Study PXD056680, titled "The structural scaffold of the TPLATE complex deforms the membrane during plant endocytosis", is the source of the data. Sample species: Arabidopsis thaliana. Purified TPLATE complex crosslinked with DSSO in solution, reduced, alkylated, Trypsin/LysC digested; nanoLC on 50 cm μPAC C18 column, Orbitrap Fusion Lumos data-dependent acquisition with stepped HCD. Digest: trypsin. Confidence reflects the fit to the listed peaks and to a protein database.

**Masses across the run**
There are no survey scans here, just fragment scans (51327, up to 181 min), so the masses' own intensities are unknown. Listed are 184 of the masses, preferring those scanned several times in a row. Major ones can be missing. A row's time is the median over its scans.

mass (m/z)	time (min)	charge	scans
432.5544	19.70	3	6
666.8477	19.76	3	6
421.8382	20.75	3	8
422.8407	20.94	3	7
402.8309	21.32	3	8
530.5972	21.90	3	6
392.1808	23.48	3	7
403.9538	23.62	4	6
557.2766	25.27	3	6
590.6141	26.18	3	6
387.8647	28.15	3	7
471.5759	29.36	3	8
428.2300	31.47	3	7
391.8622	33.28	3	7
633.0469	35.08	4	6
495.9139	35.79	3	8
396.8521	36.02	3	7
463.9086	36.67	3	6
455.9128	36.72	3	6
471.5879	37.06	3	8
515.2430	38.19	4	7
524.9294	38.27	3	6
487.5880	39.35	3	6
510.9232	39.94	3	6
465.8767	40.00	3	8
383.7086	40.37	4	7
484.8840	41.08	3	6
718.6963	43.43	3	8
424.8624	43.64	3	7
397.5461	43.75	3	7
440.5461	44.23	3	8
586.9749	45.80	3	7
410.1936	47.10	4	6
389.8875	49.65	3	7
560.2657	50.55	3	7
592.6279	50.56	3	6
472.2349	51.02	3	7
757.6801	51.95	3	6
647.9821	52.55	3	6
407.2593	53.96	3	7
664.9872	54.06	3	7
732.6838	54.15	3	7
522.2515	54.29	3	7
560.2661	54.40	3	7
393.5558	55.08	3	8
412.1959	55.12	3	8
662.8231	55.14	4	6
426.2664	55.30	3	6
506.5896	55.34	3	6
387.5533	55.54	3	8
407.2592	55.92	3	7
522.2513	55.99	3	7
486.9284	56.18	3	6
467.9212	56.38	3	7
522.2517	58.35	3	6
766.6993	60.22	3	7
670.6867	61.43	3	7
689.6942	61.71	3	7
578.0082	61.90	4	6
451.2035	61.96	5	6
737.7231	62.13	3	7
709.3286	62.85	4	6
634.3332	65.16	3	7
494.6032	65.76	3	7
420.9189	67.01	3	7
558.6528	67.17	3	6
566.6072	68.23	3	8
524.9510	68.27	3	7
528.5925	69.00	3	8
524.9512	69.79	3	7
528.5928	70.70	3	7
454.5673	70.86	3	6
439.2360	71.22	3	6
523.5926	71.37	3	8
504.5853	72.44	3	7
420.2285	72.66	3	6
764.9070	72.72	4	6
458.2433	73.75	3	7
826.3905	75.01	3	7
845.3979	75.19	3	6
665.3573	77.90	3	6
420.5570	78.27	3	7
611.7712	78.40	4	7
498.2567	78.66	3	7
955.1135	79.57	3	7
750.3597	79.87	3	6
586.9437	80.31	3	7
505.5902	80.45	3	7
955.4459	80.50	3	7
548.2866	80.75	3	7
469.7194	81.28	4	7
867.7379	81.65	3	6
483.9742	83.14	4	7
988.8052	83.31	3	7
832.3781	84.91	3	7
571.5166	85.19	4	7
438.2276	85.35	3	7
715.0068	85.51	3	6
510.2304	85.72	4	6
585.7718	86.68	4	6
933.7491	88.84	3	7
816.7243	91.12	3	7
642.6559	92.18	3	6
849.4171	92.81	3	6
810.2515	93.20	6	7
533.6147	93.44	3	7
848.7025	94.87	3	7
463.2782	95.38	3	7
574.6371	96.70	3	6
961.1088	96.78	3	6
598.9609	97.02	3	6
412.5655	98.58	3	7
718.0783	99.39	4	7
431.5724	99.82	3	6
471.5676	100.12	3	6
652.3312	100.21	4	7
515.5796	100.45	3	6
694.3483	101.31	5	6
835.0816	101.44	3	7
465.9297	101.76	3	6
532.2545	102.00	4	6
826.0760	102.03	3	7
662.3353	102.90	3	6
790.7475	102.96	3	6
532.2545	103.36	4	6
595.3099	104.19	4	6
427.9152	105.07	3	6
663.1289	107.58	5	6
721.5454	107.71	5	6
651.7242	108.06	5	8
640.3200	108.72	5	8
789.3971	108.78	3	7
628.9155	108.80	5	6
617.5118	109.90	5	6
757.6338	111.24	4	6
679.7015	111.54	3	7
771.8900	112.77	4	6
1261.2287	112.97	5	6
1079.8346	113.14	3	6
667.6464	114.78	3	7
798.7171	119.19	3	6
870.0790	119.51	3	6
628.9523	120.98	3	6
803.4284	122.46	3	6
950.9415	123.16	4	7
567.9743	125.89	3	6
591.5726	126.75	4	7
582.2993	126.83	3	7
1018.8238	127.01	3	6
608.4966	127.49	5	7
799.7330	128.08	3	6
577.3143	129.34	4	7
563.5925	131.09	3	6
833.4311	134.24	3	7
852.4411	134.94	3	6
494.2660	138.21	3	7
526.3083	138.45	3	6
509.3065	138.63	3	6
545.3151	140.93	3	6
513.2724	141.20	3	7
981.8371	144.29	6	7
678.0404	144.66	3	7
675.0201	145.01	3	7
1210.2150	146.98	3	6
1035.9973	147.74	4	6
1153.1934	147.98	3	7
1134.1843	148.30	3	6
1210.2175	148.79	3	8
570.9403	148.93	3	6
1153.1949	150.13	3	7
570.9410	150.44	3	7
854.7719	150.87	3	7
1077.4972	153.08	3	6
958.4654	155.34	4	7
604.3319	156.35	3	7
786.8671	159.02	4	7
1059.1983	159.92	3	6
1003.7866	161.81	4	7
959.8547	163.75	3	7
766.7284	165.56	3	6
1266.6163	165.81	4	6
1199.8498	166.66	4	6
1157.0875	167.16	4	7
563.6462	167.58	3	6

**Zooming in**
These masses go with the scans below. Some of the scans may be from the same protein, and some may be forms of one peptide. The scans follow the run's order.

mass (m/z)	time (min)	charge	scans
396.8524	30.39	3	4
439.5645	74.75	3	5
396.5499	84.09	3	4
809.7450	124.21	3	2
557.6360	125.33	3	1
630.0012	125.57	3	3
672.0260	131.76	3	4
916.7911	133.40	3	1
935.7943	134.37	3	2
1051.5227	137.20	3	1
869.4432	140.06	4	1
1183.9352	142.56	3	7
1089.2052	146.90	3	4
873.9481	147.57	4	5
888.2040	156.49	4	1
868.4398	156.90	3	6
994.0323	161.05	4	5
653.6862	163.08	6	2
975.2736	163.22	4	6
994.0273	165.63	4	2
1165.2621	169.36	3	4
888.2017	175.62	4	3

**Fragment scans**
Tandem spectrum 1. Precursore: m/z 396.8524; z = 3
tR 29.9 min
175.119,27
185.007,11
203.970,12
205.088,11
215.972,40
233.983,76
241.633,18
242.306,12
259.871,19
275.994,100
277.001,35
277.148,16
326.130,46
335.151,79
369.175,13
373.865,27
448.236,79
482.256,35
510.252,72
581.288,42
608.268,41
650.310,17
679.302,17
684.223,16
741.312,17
Match: MH(+57.02)ALAC(+57.02)IC(+57.02)R
Reliability: about even
Other contenders: (+57.02)-MHALAC(+57.02)IC(+57.02)R, less likely
Positional isomers that this scan does not fully resolve.
From: Protein TPLATE (TPLATE, F4J8D3), if the peptide is right
Ions assigned (top candidate): 175.12 y1; 326.13 b2; 335.15 y2; 369.18 a3; 448.24 y3; 482.26 a4; 510.25 b4; 581.29 b5; 608.27 y4; 679.30 y5

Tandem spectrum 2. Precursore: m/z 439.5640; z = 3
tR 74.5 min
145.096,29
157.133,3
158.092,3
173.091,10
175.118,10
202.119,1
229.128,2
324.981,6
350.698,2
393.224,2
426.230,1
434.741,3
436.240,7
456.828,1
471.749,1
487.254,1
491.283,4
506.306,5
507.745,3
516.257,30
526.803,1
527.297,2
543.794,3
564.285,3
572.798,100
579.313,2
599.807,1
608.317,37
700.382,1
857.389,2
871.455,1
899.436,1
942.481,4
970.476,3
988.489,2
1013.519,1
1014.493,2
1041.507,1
Match: TALC(+57.02)VHLFARE
Reliability: almost certain
From: Protein TPLATE (TPLATE, F4J8D3)
Ions assigned: 145.10 a2; 173.09 b2; 436.24 y7²⁺; 471.75 b8²⁺; 507.75 y8-NH3²⁺; 516.26 y8²⁺; 564.29 y9-NH3²⁺; 572.80 y9²⁺; 599.81 y10-NH3²⁺; 608.32 y10²⁺; 942.48 b8; 1013.52 b9

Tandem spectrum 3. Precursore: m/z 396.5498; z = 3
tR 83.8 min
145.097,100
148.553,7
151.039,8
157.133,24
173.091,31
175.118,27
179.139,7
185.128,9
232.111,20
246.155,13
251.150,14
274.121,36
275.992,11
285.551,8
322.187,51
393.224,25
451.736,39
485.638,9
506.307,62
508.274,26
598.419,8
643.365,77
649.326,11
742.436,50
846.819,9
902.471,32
Relative to scan 2, this peptide measures about 129.04 Da lighter. Recurring here: that scan's b2. Moved by the same mass, divided by the ion's charge: scan 2's y8²⁺ to 451.74 (y7²⁺ here), y9²⁺ to 508.27 (y8²⁺ here).
Match: TALC(+57.02)VHLFAR
Reliability: almost certain
From: Protein TPLATE (TPLATE, F4J8D3)
Ions assigned: 145.10 a2; 157.13 internal-AL-CO; 173.09 b2; 175.12 y1; 185.13 internal-AL; 246.16 y2; 251.15 internal-HL; 274.12 internal-LC(+57.02); 322.19 y5²⁺; 393.22 y3; 451.74 y7²⁺; 506.31 y4; 508.27 y8²⁺; 643.37 y5; 742.44 y6; 902.47 y7

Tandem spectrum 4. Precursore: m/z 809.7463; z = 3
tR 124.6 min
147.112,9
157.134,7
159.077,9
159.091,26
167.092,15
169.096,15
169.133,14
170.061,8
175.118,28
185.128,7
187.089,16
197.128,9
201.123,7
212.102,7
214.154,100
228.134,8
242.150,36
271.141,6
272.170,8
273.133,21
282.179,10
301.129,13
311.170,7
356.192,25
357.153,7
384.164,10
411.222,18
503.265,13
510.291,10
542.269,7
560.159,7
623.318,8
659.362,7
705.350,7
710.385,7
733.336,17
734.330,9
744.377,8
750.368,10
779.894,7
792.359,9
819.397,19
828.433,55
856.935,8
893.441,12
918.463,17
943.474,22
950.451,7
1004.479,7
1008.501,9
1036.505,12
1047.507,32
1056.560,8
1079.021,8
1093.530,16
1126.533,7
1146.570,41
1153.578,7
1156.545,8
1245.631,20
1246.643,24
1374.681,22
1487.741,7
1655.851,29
Match: GALNWTEPALEVVEVC(+57.02)RPC(+57.02)VK
Reliability: almost certain
From: Protein TPLATE (TPLATE, F4J8D3)
Ions assigned: 147.11 y1; 157.13 internal-AL-CO; 159.09 W immonium; 169.10 internal-PA; 185.13 internal-AL; 214.15 a3; 228.13 internal-LN; 242.15 b3; 273.13 internal-NW-CO; 282.18 internal-PAL; 301.13 internal-NW; 356.19 b4; 411.22 internal-EPAL; 503.27 y4; 510.29 internal-PALEV; 542.27 b5; 623.32 y10²⁺; 659.36 y5; 744.38 y12²⁺; 779.89 y13²⁺; 819.40 y6; 828.43 y14²⁺; 918.46 y7; 943.47 y16²⁺; 1036.51 y17²⁺; 1047.51 y8; 1093.53 y18²⁺; 1146.57 y9; 1245.63 y10; 1246.64 y10+i; 1374.68 y11; 1487.74 y12; 1655.85 y14

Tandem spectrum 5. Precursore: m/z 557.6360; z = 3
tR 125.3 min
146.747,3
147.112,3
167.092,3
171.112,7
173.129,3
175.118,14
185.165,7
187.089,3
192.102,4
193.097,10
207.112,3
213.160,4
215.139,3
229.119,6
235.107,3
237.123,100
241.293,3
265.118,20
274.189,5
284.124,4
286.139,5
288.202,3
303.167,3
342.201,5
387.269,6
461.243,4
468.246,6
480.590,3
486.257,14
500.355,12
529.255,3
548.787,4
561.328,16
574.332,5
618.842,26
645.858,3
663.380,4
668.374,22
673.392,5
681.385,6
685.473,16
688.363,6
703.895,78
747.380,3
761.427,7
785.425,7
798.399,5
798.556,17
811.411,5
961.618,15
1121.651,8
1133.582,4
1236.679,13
Match: TYAVDC(+57.02)YLK(+57.02)LLVR
Reliability: highly likely
From: Protein TPLATE (TPLATE, F4J8D3)
Ions assigned: 171.11 internal-AV; 175.12 y1; 185.17 internal-LV-CO; 207.11 internal-YA-CO; 213.16 internal-LV; 235.11 internal-YA; 237.12 a2; 265.12 b2; 274.19 y2; 286.14 internal-AVD; 387.27 y3; 500.36 y4; 561.33 y8²⁺; 618.84 y9²⁺; 668.37 y10²⁺; 685.47 y5; 703.90 y11²⁺; 785.43 y12²⁺; 798.56 y6; 961.62 y7; 1121.65 y8; 1236.68 y9

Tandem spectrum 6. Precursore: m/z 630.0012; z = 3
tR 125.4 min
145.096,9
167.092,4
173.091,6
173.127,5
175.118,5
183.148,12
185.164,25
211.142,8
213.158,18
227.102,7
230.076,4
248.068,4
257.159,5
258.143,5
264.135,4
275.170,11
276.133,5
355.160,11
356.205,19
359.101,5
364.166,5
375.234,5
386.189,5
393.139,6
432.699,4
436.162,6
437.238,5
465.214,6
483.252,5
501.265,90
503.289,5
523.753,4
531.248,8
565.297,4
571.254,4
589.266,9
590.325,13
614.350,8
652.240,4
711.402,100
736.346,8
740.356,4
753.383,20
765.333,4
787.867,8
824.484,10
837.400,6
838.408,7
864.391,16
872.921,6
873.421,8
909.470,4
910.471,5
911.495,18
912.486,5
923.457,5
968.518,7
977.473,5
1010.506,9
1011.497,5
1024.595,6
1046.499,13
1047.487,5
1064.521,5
Match: LVESC(+57.02)FQLSLPLPEQK
Reliability: almost certain
From: Protein TPLATE (TPLATE, F4J8D3)
Ions assigned: 183.15 internal-LP-CO; 185.16 a2; 211.14 internal-LP; 213.16 b2; 227.10 internal-PE; 248.07 internal-SC(+57.02); 257.16 y2-H2O; 258.14 y2-NH3; 275.17 y2; 276.13 internal-FQ; 355.16 internal-PEQ; 356.21 y6²⁺; 436.16 internal-C(+57.02)FQ; 437.24 internal-PLPE; 483.25 y4-H2O; 501.27 y4; 565.30 internal-PLPEQ; 571.25 b5-H2O; 589.27 b5; 614.35 y5; 711.40 y6; 824.48 y7; 864.39 b7; 977.47 b8; 1024.60 y9; 1046.50 b9-H2O; 1047.49 b9-NH3

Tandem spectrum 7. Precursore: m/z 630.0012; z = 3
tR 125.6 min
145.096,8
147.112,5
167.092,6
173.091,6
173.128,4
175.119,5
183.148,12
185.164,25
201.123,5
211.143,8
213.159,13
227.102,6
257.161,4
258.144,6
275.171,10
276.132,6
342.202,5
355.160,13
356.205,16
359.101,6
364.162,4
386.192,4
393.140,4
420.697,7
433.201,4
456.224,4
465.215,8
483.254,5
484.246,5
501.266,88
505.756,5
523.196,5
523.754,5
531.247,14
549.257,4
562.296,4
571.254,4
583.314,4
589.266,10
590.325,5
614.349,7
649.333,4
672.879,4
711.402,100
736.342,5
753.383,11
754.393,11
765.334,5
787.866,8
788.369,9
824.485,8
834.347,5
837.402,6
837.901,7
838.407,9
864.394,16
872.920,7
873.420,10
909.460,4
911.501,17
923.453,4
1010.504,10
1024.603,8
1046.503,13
Same precursor as scan 6 and at about the same time. Shared peaks include scan 6's b7, y2, y4, y5, y6, y6²⁺, y7 and y9.
Match: LVESC(+57.02)FQLSLPLPEQK
Reliability: almost certain
From: Protein TPLATE (TPLATE, F4J8D3)
Ions assigned: 147.11 y1; 173.13 internal-LS-CO; 183.15 internal-LP-CO; 185.16 a2; 201.12 internal-LS; 211.14 internal-LP; 213.16 b2; 227.10 internal-PE; 257.16 y2-H2O; 258.14 y2-NH3; 275.17 y2; 276.13 internal-FQ; 342.20 b3; 355.16 internal-PEQ; 356.21 y6²⁺; 483.25 y4-H2O; 484.25 y4-NH3; 501.27 y4; 523.20 internal-SC(+57.02)FQ; 571.25 b5-H2O; 589.27 b5; 614.35 y5; 711.40 y6; 824.49 y7; 864.39 b7; 1024.60 y9; 1046.50 b9-H2O

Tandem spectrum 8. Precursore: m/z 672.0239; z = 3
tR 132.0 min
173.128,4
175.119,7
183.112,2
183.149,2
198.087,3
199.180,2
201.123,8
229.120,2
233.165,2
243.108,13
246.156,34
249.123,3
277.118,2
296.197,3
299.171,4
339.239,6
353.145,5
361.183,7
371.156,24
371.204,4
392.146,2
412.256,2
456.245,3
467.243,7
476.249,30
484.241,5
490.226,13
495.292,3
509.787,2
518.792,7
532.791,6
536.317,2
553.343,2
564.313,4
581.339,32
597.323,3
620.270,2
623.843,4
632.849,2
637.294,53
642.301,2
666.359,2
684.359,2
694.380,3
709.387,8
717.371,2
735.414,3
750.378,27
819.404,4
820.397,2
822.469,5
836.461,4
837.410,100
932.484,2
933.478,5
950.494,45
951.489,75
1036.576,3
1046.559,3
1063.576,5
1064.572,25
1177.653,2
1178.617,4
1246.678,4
Match: (+57.02)-GQKPLPGTDIISLFEDAR
Reliability: more likely than not
From: Protein TPLATE (TPLATE, F4J8D3), if the peptide is right
Ions assigned: 173.13 internal-IS-CO; 175.12 y1; 183.11 internal-IS-H2O; 201.12 internal-IS; 229.12 internal-DI; 243.11 b2; 246.16 y2; 249.12 internal-FE-CO; 277.12 internal-FE; 339.24 internal-KPL; 361.18 y3; 371.16 internal-PGTD; 371.20 b3; 392.15 internal-FED; 467.24 b9-H2O²⁺; 476.25 b9²⁺; 484.24 internal-PGTDI; 490.23 y4; 532.79 b10²⁺; 553.34 a5; 564.31 b5-NH3; 581.34 b5; 597.32 internal-PGTDII; 620.27 y5-NH3; 623.84 b12-H2O²⁺; 632.85 b12²⁺; 637.29 y5; 717.37 y13²⁺; 735.41 b7; 750.38 y6; 819.40 y7-H2O; 836.46 b8; 837.41 y7; 932.48 y8-H2O; 933.48 b9-H2O; 950.49 y8; 951.49 b9; 1036.58 a10; 1046.56 b10-H2O; 1063.58 y9; 1064.57 b10; 1177.65 b11; 1246.68 b12-H2O

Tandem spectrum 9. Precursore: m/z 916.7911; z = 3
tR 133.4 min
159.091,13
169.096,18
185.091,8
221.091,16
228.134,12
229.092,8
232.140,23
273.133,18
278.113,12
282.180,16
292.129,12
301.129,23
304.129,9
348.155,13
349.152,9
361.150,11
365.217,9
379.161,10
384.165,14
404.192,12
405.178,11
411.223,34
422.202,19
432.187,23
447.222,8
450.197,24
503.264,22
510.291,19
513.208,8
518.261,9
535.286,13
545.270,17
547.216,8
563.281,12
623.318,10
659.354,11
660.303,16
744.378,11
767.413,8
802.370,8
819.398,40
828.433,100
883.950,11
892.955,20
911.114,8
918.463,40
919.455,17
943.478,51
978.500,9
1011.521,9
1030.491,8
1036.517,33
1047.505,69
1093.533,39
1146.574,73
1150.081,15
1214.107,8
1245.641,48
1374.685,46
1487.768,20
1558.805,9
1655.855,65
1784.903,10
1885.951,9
Compared with scan 4, this peptide measures about 321.13 Da heavier. Shared peaks include that scan's y9, y10, y12, y14, y14²⁺, y16²⁺, y17²⁺ and y18²⁺. Shifted by that mass: scan 4's b3 to 563.28 (b6 here).
Match: TGYGALNWTEPALEVVEVC(+57.02)RPC(+57.02)VK
Reliability: almost certain
From: Protein TPLATE (TPLATE, F4J8D3)
Ions assigned: 159.09 W immonium; 169.10 internal-PA; 221.09 internal-GY; 228.13 internal-LN; 273.13 internal-NW-CO; 278.11 internal-GYG; 282.18 internal-PAL; 292.13 internal-YGA; 301.13 internal-NW; 304.13 b3-H2O; 349.15 internal-GYGA; 361.15 b4-H2O; 379.16 b4; 411.22 internal-EPAL; 422.20 a5; 432.19 b5-H2O; 450.20 b5; 503.26 y4; 510.29 internal-PALEV; 535.29 a6; 545.27 b6-H2O; 563.28 b6; 660.30 b7-NH3; 802.37 y6-NH3; 819.40 y6; 828.43 y14²⁺; 883.95 y15-H2O²⁺; 892.96 y15²⁺; 911.11 precursor-NH3³⁺; 918.46 y7; 943.48 y16²⁺; 1036.52 y17²⁺; 1047.51 y8; 1093.53 y18²⁺; 1146.57 y9; 1150.08 y19²⁺; 1214.11 y21²⁺; 1245.64 y10; 1487.77 y12; 1558.81 y13; 1655.86 y14; 1784.90 y15; 1885.95 y16

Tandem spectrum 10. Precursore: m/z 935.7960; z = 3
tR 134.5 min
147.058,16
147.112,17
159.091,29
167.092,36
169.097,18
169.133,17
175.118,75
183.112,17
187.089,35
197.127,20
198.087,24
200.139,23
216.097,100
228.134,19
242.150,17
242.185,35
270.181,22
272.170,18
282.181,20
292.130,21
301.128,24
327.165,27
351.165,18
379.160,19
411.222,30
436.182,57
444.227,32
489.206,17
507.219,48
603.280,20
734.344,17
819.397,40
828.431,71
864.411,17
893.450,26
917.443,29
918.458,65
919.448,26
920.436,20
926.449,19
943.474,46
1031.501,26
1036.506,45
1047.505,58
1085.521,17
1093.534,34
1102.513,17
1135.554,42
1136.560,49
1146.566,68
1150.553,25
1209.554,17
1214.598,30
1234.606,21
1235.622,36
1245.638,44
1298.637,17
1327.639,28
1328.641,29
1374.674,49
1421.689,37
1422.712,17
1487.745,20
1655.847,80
Compared with scan 9, the neutral mass is about 57.01 Da heavier. Shared peaks include scan 9's y9, y10, y12, y14, y14²⁺, y16²⁺, y17²⁺ and y18²⁺. Moved by the same mass: scan 9's b4 to 436.18 (b5 here), b5 to 507.22 (b6 here).
Match: GTGYGALNWTEPALEVVEVC(+57.02)RPC(+57.02)VK
Reliability: almost certain
From: Protein TPLATE (TPLATE, F4J8D3)
Ions assigned: 147.11 y1; 159.09 W immonium; 169.10 internal-PA; 198.09 b3-H2O; 200.14 internal-LN-CO; 216.10 b3; 228.13 internal-LN; 242.15 internal-GAL; 282.18 internal-PAL; 292.13 internal-YGA; 301.13 internal-NW; 351.17 a4; 379.16 b4; 411.22 internal-EPAL; 436.18 b5; 489.21 b6-H2O; 507.22 b6; 734.34 b8; 819.40 y6; 828.43 y14²⁺; 918.46 y7; 920.44 b9; 943.47 y16²⁺; 1036.51 y17²⁺; 1047.51 y8; 1093.53 y18²⁺; 1146.57 y9; 1245.64 y10; 1374.67 y11; 1487.75 y12; 1655.85 y14

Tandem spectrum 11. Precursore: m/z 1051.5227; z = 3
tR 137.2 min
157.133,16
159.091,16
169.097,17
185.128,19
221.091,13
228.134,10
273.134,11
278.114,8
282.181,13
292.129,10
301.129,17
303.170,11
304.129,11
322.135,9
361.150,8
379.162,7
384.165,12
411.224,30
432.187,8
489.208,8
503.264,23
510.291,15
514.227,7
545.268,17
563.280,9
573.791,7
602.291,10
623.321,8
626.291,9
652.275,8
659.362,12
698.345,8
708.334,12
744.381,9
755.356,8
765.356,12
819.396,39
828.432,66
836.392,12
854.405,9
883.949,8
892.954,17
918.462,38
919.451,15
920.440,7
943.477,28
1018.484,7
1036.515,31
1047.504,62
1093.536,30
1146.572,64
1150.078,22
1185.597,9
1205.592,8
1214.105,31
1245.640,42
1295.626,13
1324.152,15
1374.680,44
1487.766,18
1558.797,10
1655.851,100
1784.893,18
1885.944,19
Compared with scan 10, the neutral mass is about 347.18 Da heavier. Shared peaks include that scan's y10, y11, y12, y14, y14²⁺, y16²⁺, y17²⁺ and y18²⁺. Moved by the same mass: that scan's b3 to 563.28 (b6 here), b6 to 854.41 (b9 here).
Match: LAYGTGYGALNWTEPALEVVEVC(+57.02)RPC(+57.02)VK
Reliability: almost certain
From: Protein TPLATE (TPLATE, F4J8D3)
Ions assigned: 157.13 a2; 159.09 W immonium; 169.10 internal-PA; 185.13 b2; 221.09 internal-YG; 228.13 internal-LN; 273.13 internal-NW-CO; 278.11 internal-GYG; 282.18 internal-PAL; 292.13 internal-AYG; 301.13 internal-NW; 379.16 internal-YGTG; 411.22 internal-EPAL; 503.26 y4; 510.29 internal-PALEV; 514.23 internal-WTEP; 545.27 b6-H2O; 563.28 b6; 573.79 y9²⁺; 623.32 y10²⁺; 659.36 y5; 708.33 b7-H2O; 744.38 y12²⁺; 765.36 b8-H2O; 819.40 y6; 828.43 y14²⁺; 836.39 b9-H2O; 854.41 b9; 883.95 y15-H2O²⁺; 892.95 y15²⁺; 918.46 y7; 943.48 y16²⁺; 1036.52 y17²⁺; 1047.50 y8; 1093.54 y18²⁺; 1146.57 y9; 1150.08 y19²⁺; 1185.60 y20²⁺; 1205.59 y21-NH3²⁺; 1214.11 y21²⁺; 1245.64 y10; 1295.63 y22²⁺; 1324.15 y23²⁺; 1374.68 y11; 1487.77 y12; 1558.80 y13; 1655.85 y14; 1784.89 y15; 1885.94 y16

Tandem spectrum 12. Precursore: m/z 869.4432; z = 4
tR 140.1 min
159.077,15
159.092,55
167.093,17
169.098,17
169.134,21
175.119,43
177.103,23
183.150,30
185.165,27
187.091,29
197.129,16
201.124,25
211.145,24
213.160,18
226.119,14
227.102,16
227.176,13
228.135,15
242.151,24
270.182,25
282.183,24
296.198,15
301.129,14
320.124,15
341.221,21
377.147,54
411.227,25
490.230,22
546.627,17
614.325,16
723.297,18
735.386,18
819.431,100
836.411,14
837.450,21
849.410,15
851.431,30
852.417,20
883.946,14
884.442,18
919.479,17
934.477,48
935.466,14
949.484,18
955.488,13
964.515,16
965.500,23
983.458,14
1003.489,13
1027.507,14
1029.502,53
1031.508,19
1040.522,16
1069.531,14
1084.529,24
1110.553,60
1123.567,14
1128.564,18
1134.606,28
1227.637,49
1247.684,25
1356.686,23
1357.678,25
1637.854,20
Match: VIGALAYGTGYGALNWTEPALEVVE(-18.01)VC(+57.02)RPC(+57.02)VK
Reliability: less likely
From: Protein TPLATE (TPLATE, F4J8D3), if the peptide is right
Ions assigned: 159.08 internal-GT; 159.09 W immonium; 169.10 internal-PA; 185.17 a2; 213.16 b2; 227.10 internal-EP; 228.14 internal-LN; 242.15 internal-IGA; 270.18 b3; 282.18 internal-PAL; 301.13 internal-NW; 341.22 b4; 411.23 internal-EPAL; 546.63 y14³⁺; 614.33 y10²⁺; 735.39 y12²⁺; 819.43 y14²⁺; 883.95 y15²⁺; 884.44 y15²⁺+i; 934.48 y16²⁺; 1027.51 y17²⁺; 1029.50 y8; 1084.53 y18²⁺; 1110.55 y9-H2O; 1123.57 b12; 1128.56 y9; 1227.64 y10; 1356.69 y11; 1357.68 y11+i; 1637.85 y14

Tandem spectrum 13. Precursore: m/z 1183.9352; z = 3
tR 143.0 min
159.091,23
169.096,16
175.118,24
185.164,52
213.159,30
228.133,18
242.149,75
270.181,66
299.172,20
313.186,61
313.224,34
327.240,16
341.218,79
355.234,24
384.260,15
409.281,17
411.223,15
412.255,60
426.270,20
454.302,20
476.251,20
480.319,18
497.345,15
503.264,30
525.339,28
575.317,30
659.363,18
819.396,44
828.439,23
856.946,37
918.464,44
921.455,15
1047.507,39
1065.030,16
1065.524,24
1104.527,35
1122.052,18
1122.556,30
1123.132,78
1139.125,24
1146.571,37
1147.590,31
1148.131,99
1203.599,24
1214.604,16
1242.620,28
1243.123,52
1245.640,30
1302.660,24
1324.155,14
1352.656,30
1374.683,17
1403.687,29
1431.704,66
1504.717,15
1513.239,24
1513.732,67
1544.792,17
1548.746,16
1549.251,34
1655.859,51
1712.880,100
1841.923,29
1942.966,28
Match: VIGALAYGTGYGALNWTEPALE(+57.02)VVEVC(+57.02)RPC(+57.02)VK
Reliability: about even
Other contenders: VIGALAYGTGYGALNWTE(+57.02)PALEVVEVC(+57.02)RPC(+57.02)VK, less likely; VIGALAYGTGYGALNWTEPALEVVE(+57.02)VC(+57.02)RPC(+57.02)VK, less likely
Positional isomers that this scan does not fully resolve.
From: Protein TPLATE (TPLATE, F4J8D3), if the peptide is right
Ions assigned (top candidate): 159.09 W immonium; 169.10 internal-PA; 185.16 a2; 213.16 b2; 228.13 internal-LN; 242.15 internal-IGA; 270.18 b3; 299.17 internal-ALN; 313.19 internal-GALA; 313.22 a4; 341.22 b4; 355.23 internal-IGAL; 411.22 internal-EPAL; 454.30 b5; 497.35 a6; 503.26 y4; 525.34 b6; 659.36 y5; 819.40 y6; 856.95 y14²⁺; 918.46 y7; 1047.51 y8; 1065.03 y17²⁺; 1065.52 y17²⁺+i; 1122.05 y18²⁺; 1122.56 y18²⁺+i; 1146.57 y9; 1242.62 y21²⁺; 1243.12 y21²⁺+i; 1245.64 y10; 1324.16 y22²⁺; 1352.66 y23²⁺; 1431.70 y11; 1504.72 y26-NH3²⁺; 1513.24 y26²⁺; 1513.73 y26²⁺+i; 1544.79 y12; 1548.75 y27²⁺; 1549.25 y27²⁺+i; 1712.88 y14; 1841.92 y15; 1942.97 y16

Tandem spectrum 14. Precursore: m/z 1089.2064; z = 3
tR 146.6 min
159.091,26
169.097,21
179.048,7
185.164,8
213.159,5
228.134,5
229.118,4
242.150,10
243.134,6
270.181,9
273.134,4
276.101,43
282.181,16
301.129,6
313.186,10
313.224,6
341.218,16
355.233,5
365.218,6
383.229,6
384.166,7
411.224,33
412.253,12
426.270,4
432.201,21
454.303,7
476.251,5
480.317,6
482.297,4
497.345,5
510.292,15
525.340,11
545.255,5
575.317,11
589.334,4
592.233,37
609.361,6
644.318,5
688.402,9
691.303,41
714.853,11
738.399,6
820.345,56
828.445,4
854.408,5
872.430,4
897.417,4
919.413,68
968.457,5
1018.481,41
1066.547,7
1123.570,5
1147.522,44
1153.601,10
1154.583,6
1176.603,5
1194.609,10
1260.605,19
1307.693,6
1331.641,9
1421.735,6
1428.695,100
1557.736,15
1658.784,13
Match: VIGALAYGTGYGALNWTEPALEVVEVC(+57.02)RPC(+57.02)
Reliability: almost certain
From: Protein TPLATE (TPLATE, F4J8D3)
Ions assigned: 159.09 W immonium; 169.10 internal-PA; 179.05 y1; 185.16 a2; 213.16 b2; 228.13 internal-LN; 229.12 internal-EV; 242.15 internal-IGA; 243.13 internal-LE; 270.18 b3; 273.13 internal-NW-CO; 276.10 y2; 282.18 internal-PAL; 301.13 internal-NW; 313.19 internal-GALA; 313.22 a4; 341.22 b4; 355.23 internal-IGAL; 411.22 internal-EPAL; 432.20 y3; 454.30 b5; 497.35 a6; 510.29 internal-PALEV; 525.34 b6; 592.23 y4; 609.36 internal-PALEVV; 688.40 b7; 691.30 y5; 714.85 y12²⁺; 820.35 y6; 919.41 y7; 1018.48 y8; 1066.55 b11; 1123.57 b12; 1147.52 y9; 1176.60 b13-H2O; 1194.61 b13; 1260.61 y10; 1307.69 b14; 1331.64 y11; 1421.74 b15; 1428.70 y12; 1557.74 y13; 1658.78 y14

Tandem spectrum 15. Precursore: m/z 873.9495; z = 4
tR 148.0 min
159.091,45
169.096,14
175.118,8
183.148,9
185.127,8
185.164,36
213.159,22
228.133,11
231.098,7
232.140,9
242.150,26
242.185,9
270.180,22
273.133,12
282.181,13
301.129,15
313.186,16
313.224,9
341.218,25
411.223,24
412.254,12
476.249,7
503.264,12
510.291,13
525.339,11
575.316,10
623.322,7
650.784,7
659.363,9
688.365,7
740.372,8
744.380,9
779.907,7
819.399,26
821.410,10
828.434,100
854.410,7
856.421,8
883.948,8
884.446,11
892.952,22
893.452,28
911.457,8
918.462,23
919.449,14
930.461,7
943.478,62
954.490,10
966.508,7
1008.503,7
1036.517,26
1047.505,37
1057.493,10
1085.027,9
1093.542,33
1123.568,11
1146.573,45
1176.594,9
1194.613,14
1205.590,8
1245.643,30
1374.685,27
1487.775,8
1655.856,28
Against scan 14, this peptide measures about 227.17 Da heavier. Recurring here: scan 14's b2, b3, b4, b6, b12 and b13. Moved by the same mass: scan 14's y2 to 503.26 (y4 here), y3 to 659.36 (y5 here), y4 to 819.40 (y6 here), y5 to 918.46 (y7 here), y6 to 1047.51 (y8 here).
Match: VIGALAYGTGYGALNWTEPALEVVEVC(+57.02)RPC(+57.02)VK
Reliability: almost certain
From: Protein TPLATE (TPLATE, F4J8D3)
Ions assigned: 159.09 W immonium; 169.10 internal-PA; 185.13 internal-AL; 185.16 a2; 213.16 b2; 228.13 internal-LN; 231.10 internal-TE; 242.15 internal-IGA; 242.19 a3; 270.18 b3; 273.13 internal-NW-CO; 282.18 internal-PAL; 301.13 internal-NW; 313.19 internal-GALA; 313.22 a4; 341.22 b4; 411.22 internal-EPAL; 503.26 y4; 510.29 internal-PALEV; 525.34 b6; 623.32 y10²⁺; 659.36 y5; 744.38 y12²⁺; 779.91 y13²⁺; 819.40 y6; 828.43 y14²⁺; 883.95 y15-H2O²⁺; 884.45 y15-NH3²⁺; 892.95 y15²⁺; 893.45 y15²⁺+i; 918.46 y7; 943.48 y16²⁺; 1036.52 y17²⁺; 1047.51 y8; 1085.03 y18-NH3²⁺; 1093.54 y18²⁺; 1123.57 b12; 1146.57 y9; 1176.59 b13-H2O; 1194.61 b13; 1205.59 y21-NH3²⁺; 1245.64 y10; 1374.69 y11; 1487.78 y12; 1655.86 y14

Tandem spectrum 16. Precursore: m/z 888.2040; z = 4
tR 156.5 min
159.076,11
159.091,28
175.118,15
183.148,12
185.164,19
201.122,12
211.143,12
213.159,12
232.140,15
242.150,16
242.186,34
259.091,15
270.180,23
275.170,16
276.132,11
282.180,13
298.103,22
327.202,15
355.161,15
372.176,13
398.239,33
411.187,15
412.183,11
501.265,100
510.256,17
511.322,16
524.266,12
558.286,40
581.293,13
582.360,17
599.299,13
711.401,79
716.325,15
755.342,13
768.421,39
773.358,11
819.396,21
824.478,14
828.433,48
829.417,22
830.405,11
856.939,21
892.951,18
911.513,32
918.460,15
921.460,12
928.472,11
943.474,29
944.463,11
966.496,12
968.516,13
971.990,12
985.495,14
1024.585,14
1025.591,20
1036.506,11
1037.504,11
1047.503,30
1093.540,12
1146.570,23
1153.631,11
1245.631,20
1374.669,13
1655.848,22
Compared with scan 15, this peptide measures about 57.02 Da heavier. Recurring here: scan 15's y10, y11, y14, y14²⁺, y15²⁺, y16²⁺, y17²⁺ and y18²⁺. Shifted by that mass: scan 15's b2 to 270.18, b3 to 327.20, b4 to 398.24, b6 to 582.36.
Match: (+57.02)-VIGALAYGTGYGALNWTEPALEVVEVC(+57.02)RPC(+57.02)VK
Reliability: more likely than not
From: Protein TPLATE (TPLATE, F4J8D3), if the peptide is right
Ions assigned: 159.09 W immonium; 242.15 internal-IGA; 242.19 a2; 270.18 b2; 282.18 internal-PAL; 327.20 b3; 398.24 b4; 511.32 b5; 582.36 b6; 819.40 y6; 828.43 y14²⁺; 892.95 y15²⁺; 918.46 y7; 943.47 y16²⁺; 1036.51 y17²⁺; 1047.50 y8; 1093.54 y18²⁺; 1146.57 y9; 1245.63 y10; 1374.67 y11; 1655.85 y14

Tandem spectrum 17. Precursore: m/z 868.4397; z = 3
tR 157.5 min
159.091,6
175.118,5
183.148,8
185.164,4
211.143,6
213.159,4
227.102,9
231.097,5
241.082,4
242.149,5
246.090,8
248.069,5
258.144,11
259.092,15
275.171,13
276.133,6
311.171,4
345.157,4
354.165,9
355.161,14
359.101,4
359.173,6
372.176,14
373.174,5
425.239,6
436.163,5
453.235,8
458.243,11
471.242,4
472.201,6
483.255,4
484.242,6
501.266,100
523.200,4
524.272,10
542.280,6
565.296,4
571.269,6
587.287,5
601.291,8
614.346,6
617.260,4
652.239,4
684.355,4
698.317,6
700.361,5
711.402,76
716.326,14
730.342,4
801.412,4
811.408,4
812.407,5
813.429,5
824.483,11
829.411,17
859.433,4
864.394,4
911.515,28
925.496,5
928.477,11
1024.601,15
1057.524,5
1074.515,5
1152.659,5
Match: unknown

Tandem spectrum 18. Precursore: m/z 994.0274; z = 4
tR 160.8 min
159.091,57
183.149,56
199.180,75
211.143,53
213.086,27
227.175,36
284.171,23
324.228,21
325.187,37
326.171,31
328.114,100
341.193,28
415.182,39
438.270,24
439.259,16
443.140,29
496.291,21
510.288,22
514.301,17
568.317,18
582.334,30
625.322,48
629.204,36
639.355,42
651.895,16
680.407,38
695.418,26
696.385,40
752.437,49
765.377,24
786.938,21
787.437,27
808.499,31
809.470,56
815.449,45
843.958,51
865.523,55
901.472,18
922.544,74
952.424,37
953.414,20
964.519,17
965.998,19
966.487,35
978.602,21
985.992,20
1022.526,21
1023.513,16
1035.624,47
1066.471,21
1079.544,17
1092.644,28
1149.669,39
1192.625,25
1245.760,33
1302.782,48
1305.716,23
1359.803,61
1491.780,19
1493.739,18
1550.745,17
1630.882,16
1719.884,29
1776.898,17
Match: none found

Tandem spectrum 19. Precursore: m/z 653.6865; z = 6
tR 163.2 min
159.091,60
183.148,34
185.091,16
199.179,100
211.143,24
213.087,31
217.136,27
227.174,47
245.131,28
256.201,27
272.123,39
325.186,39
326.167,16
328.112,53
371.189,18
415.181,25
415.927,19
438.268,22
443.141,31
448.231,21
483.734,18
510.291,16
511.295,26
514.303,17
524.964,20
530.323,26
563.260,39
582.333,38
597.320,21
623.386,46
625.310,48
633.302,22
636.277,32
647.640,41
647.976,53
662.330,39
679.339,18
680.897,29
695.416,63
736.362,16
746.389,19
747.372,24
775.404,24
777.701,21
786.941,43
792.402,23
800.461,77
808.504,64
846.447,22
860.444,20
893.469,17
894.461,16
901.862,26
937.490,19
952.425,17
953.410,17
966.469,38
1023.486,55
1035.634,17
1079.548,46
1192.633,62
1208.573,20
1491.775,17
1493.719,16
Match: LIWTIAEHIDLEGLDPLLADDPDDPLNIIIANIHK as its M+1 isotope
Reliability: highly likely
From: Protein TPLATE (TPLATE, F4J8D3)
Ions assigned: 159.09 W immonium; 199.18 a2; 227.17 b2; 325.19 internal-PLN; 328.11 internal-DDP; 415.18 internal-DLEG; 415.93 y11³⁺; 438.27 internal-PLNI; 443.14 internal-DDPD; 510.29 internal-PLLAD; 511.30 y4; 514.30 b4; 524.96 y14³⁺; 582.33 y5; 623.39 y11²⁺; 680.90 y12²⁺; 695.42 y6; 746.39 b13²⁺; 786.94 y14²⁺; 808.50 y7; 860.44 b15²⁺; 893.47 y16-NH3²⁺; 937.49 y17²⁺; 1035.63 y9; 1192.63 b10; 1491.78 b13

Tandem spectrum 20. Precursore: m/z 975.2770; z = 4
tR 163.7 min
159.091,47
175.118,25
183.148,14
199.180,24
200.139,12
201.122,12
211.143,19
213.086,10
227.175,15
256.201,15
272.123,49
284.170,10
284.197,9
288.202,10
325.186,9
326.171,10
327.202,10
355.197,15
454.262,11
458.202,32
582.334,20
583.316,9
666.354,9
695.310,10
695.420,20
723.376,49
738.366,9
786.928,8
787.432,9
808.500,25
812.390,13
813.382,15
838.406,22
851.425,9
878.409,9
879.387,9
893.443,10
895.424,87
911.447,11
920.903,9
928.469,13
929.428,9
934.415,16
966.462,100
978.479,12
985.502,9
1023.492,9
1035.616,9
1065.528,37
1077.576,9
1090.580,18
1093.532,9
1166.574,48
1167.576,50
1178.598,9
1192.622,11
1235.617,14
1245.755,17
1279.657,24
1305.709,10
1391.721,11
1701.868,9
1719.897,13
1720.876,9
Match: LIWTIAEHIDLEGLDPLLAD(-18.01)DPDDPLNIIIANIHK
Reliability: less likely
Other contenders: LIWTIAEHIDLEGLDPLLADD(-18.01)PDDPLNIIIANIHK, less likely
Positional isomers that this scan does not fully resolve.
From: Protein TPLATE (TPLATE, F4J8D3), if the peptide is right
Ions assigned (top candidate): 159.09 W immonium; 199.18 a2; 227.18 b2; 284.17 y2; 325.19 internal-PLN; 454.26 y12³⁺; 582.33 y5; 695.42 y6; 786.93 y14²⁺; 787.43 y14²⁺+i; 808.50 y7; 851.43 b15-H2O²⁺; 928.47 y17²⁺; 1035.62 y9; 1192.62 b10; 1245.76 y11; 1305.71 b11; 1701.87 b15-H2O; 1719.90 b15

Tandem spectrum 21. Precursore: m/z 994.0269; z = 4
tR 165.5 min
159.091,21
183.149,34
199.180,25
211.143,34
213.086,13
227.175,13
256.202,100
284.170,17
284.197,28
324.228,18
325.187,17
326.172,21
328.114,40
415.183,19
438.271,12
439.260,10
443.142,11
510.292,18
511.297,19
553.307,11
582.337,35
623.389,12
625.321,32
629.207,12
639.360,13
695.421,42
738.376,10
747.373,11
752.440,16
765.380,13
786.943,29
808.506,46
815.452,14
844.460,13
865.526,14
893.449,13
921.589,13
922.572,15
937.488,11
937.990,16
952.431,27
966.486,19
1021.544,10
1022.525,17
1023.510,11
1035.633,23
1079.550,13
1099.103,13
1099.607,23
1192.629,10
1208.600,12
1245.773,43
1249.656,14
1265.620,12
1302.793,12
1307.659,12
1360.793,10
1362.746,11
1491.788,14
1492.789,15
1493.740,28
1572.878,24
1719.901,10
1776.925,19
Match: (+57.02)-LIWTIAEHIDLEGLDPLLADDPDDPLNIIIANIHK
Reliability: about even
Other contenders: LIWTIAEH(+57.02)IDLEGLDPLLADDPDDPLNIIIANIHK, less likely
Positional isomers that this scan does not fully resolve.
From: Protein TPLATE (TPLATE, F4J8D3), if the peptide is right
Ions assigned (top candidate): 159.09 W immonium; 183.15 internal-PL-CO; 199.18 internal-LL-CO; 211.14 internal-PL; 213.09 internal-DP; 227.18 internal-LL; 256.20 a2; 284.17 y2; 284.20 b2; 324.23 internal-PLL; 325.19 internal-PLN; 326.17 internal-LDP; 328.11 internal-DDP; 415.18 internal-DLEG; 438.27 internal-PLNI; 443.14 internal-DDPD; 510.29 internal-PLLAD; 511.30 y4; 582.34 y5; 623.39 y11²⁺; 625.32 internal-PLLADD; 695.42 y6; 786.94 y14²⁺; 808.51 y7; 844.46 y15²⁺; 893.45 y16-NH3²⁺; 921.59 y8; 937.49 b16²⁺; 937.99 b16²⁺+i; 1021.54 b8; 1035.63 y9; 1099.10 y20²⁺; 1099.61 y20²⁺+i; 1245.77 y11; 1249.66 b10; 1360.79 y12; 1362.75 b11; 1491.79 b12; 1492.79 b12+i; 1572.88 y14; 1776.93 b15

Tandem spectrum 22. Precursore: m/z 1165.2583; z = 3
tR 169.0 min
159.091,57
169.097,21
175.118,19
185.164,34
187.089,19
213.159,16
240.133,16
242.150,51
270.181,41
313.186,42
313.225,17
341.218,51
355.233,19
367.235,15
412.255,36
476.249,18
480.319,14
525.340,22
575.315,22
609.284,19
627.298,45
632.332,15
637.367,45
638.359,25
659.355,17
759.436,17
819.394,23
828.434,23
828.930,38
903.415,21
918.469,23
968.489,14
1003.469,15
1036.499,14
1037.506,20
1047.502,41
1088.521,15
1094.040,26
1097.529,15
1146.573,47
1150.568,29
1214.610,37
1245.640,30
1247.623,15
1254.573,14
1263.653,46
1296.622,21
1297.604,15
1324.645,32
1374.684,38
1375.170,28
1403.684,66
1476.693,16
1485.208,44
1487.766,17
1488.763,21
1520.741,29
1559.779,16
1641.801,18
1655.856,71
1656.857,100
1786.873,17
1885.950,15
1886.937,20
Compared with scan 15, this peptide measures about 0.98 Da heavier. Recurring here: scan 15's y7, y8, y9, y10, y11, y12, y14 and y14²⁺. Shifted by that mass, divided by the ion's charge: that scan's y18²⁺ to 1094.04.
Match: VIGALAYGTGYGALN(+0.98)WTEPALEVVEVC(+57.02)RPC(+57.02)VK
Reliability: highly likely
From: Protein TPLATE (TPLATE, F4J8D3)
Ions assigned: 159.09 W immonium; 169.10 internal-PA; 185.16 a2; 213.16 b2; 242.15 internal-IGA; 270.18 b3; 313.19 internal-GALA; 313.23 a4; 341.22 b4; 355.23 internal-IGAL; 525.34 b6; 819.39 y6; 828.43 y14²⁺; 828.93 y14²⁺+i; 918.47 y7; 1047.50 y8; 1094.04 y18²⁺; 1146.57 y9; 1150.57 y19²⁺; 1214.61 y21²⁺; 1245.64 y10; 1324.65 y23²⁺; 1374.68 y11; 1375.17 y24²⁺; 1403.68 y25²⁺; 1476.69 y26-NH3²⁺; 1485.21 y26²⁺; 1487.77 y12; 1488.76 y12+i; 1520.74 y27²⁺; 1655.86 y14; 1656.86 y14+i; 1885.95 y16

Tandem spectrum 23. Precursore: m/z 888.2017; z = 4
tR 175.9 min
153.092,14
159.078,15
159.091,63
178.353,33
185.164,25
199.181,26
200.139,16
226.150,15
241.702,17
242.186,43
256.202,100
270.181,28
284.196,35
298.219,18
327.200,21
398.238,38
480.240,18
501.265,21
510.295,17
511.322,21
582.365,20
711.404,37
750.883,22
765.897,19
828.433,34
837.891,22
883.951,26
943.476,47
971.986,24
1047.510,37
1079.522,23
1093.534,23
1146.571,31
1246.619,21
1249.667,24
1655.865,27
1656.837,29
Match: (+57.02)-VIGALAYGTGYGALNWTEPALEVVEVC(+57.02)RPC(+57.02)VK
Reliability: about even
From: Protein TPLATE (TPLATE, F4J8D3), if the peptide is right
Ions assigned: 159.08 internal-GT; 159.09 W immonium; 242.19 a2; 270.18 b2; 327.20 b3; 398.24 b4; 511.32 b5; 582.37 b6; 828.43 y14²⁺; 883.95 precursor-NH3⁴⁺; 943.48 y16²⁺; 1047.51 y8; 1093.53 y18²⁺; 1146.57 y9; 1655.87 y14

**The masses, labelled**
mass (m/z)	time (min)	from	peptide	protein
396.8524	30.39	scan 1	MH(+57.02)ALAC(+57.02)IC(+57.02)R (only a guess)	TPLATE, if the peptide is right
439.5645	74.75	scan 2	TALC(+57.02)VHLFARE	TPLATE
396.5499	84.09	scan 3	TALC(+57.02)VHLFAR	TPLATE
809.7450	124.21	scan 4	GALNWTEPALEVVEVC(+57.02)RPC(+57.02)VK	TPLATE
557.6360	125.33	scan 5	TYAVDC(+57.02)YLK(+57.02)LLVR	TPLATE
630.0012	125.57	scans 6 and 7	LVESC(+57.02)FQLSLPLPEQK	TPLATE
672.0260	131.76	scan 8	(+57.02)-GQKPLPGTDIISLFEDAR (uncertain)	TPLATE, if the peptide is right
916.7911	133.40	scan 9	TGYGALNWTEPALEVVEVC(+57.02)RPC(+57.02)VK	TPLATE
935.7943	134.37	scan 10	GTGYGALNWTEPALEVVEVC(+57.02)RPC(+57.02)VK	TPLATE
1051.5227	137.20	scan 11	LAYGTGYGALNWTEPALEVVEVC(+57.02)RPC(+57.02)VK	TPLATE
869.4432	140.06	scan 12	VIGALAYGTGYGALNWTEPALEVVE(-18.01)VC(+57.02)RPC(+57.02)VK (only a guess)	TPLATE, if the peptide is right
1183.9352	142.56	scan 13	VIGALAYGTGYGALNWTEPALE(+57.02)VVEVC(+57.02)RPC(+57.02)VK (only a guess)	TPLATE, if the peptide is right
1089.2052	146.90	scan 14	VIGALAYGTGYGALNWTEPALEVVEVC(+57.02)RPC(+57.02)	TPLATE
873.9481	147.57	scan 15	VIGALAYGTGYGALNWTEPALEVVEVC(+57.02)RPC(+57.02)VK	TPLATE
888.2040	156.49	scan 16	(+57.02)-VIGALAYGTGYGALNWTEPALEVVEVC(+57.02)RPC(+57.02)VK (uncertain)	TPLATE, if the peptide is right
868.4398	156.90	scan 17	unlabelled	-
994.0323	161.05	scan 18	unlabelled	-
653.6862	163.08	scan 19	LIWTIAEHIDLEGLDPLLADDPDDPLNIIIANIHK as its M+1 isotope	TPLATE
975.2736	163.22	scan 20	LIWTIAEHIDLEGLDPLLAD(-18.01)DPDDPLNIIIANIHK (only a guess)	TPLATE, if the peptide is right
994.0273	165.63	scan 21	(+57.02)-LIWTIAEHIDLEGLDPLLADDPDDPLNIIIANIHK (only a guess)	TPLATE, if the peptide is right
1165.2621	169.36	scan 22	VIGALAYGTGYGALN(+0.98)WTEPALEVVEVC(+57.02)RPC(+57.02)VK	TPLATE
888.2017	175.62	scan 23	(+57.02)-VIGALAYGTGYGALNWTEPALEVVEVC(+57.02)RPC(+57.02)VK (only a guess)	TPLATE, if the peptide is right

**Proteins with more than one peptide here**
- Scans 2, 3, 4, 5, 6, 7, 9, 10, 11, 14, 15, 19 and 22: 11 peptides of Protein TPLATE (TPLATE, F4J8D3). These scans cover residues 408-418, 462-477, 485-516, 523-535 and 587-621 of its 1176 residues. Scans 1, 8, 12, 13, 16, 20, 21 and 23 may belong here too.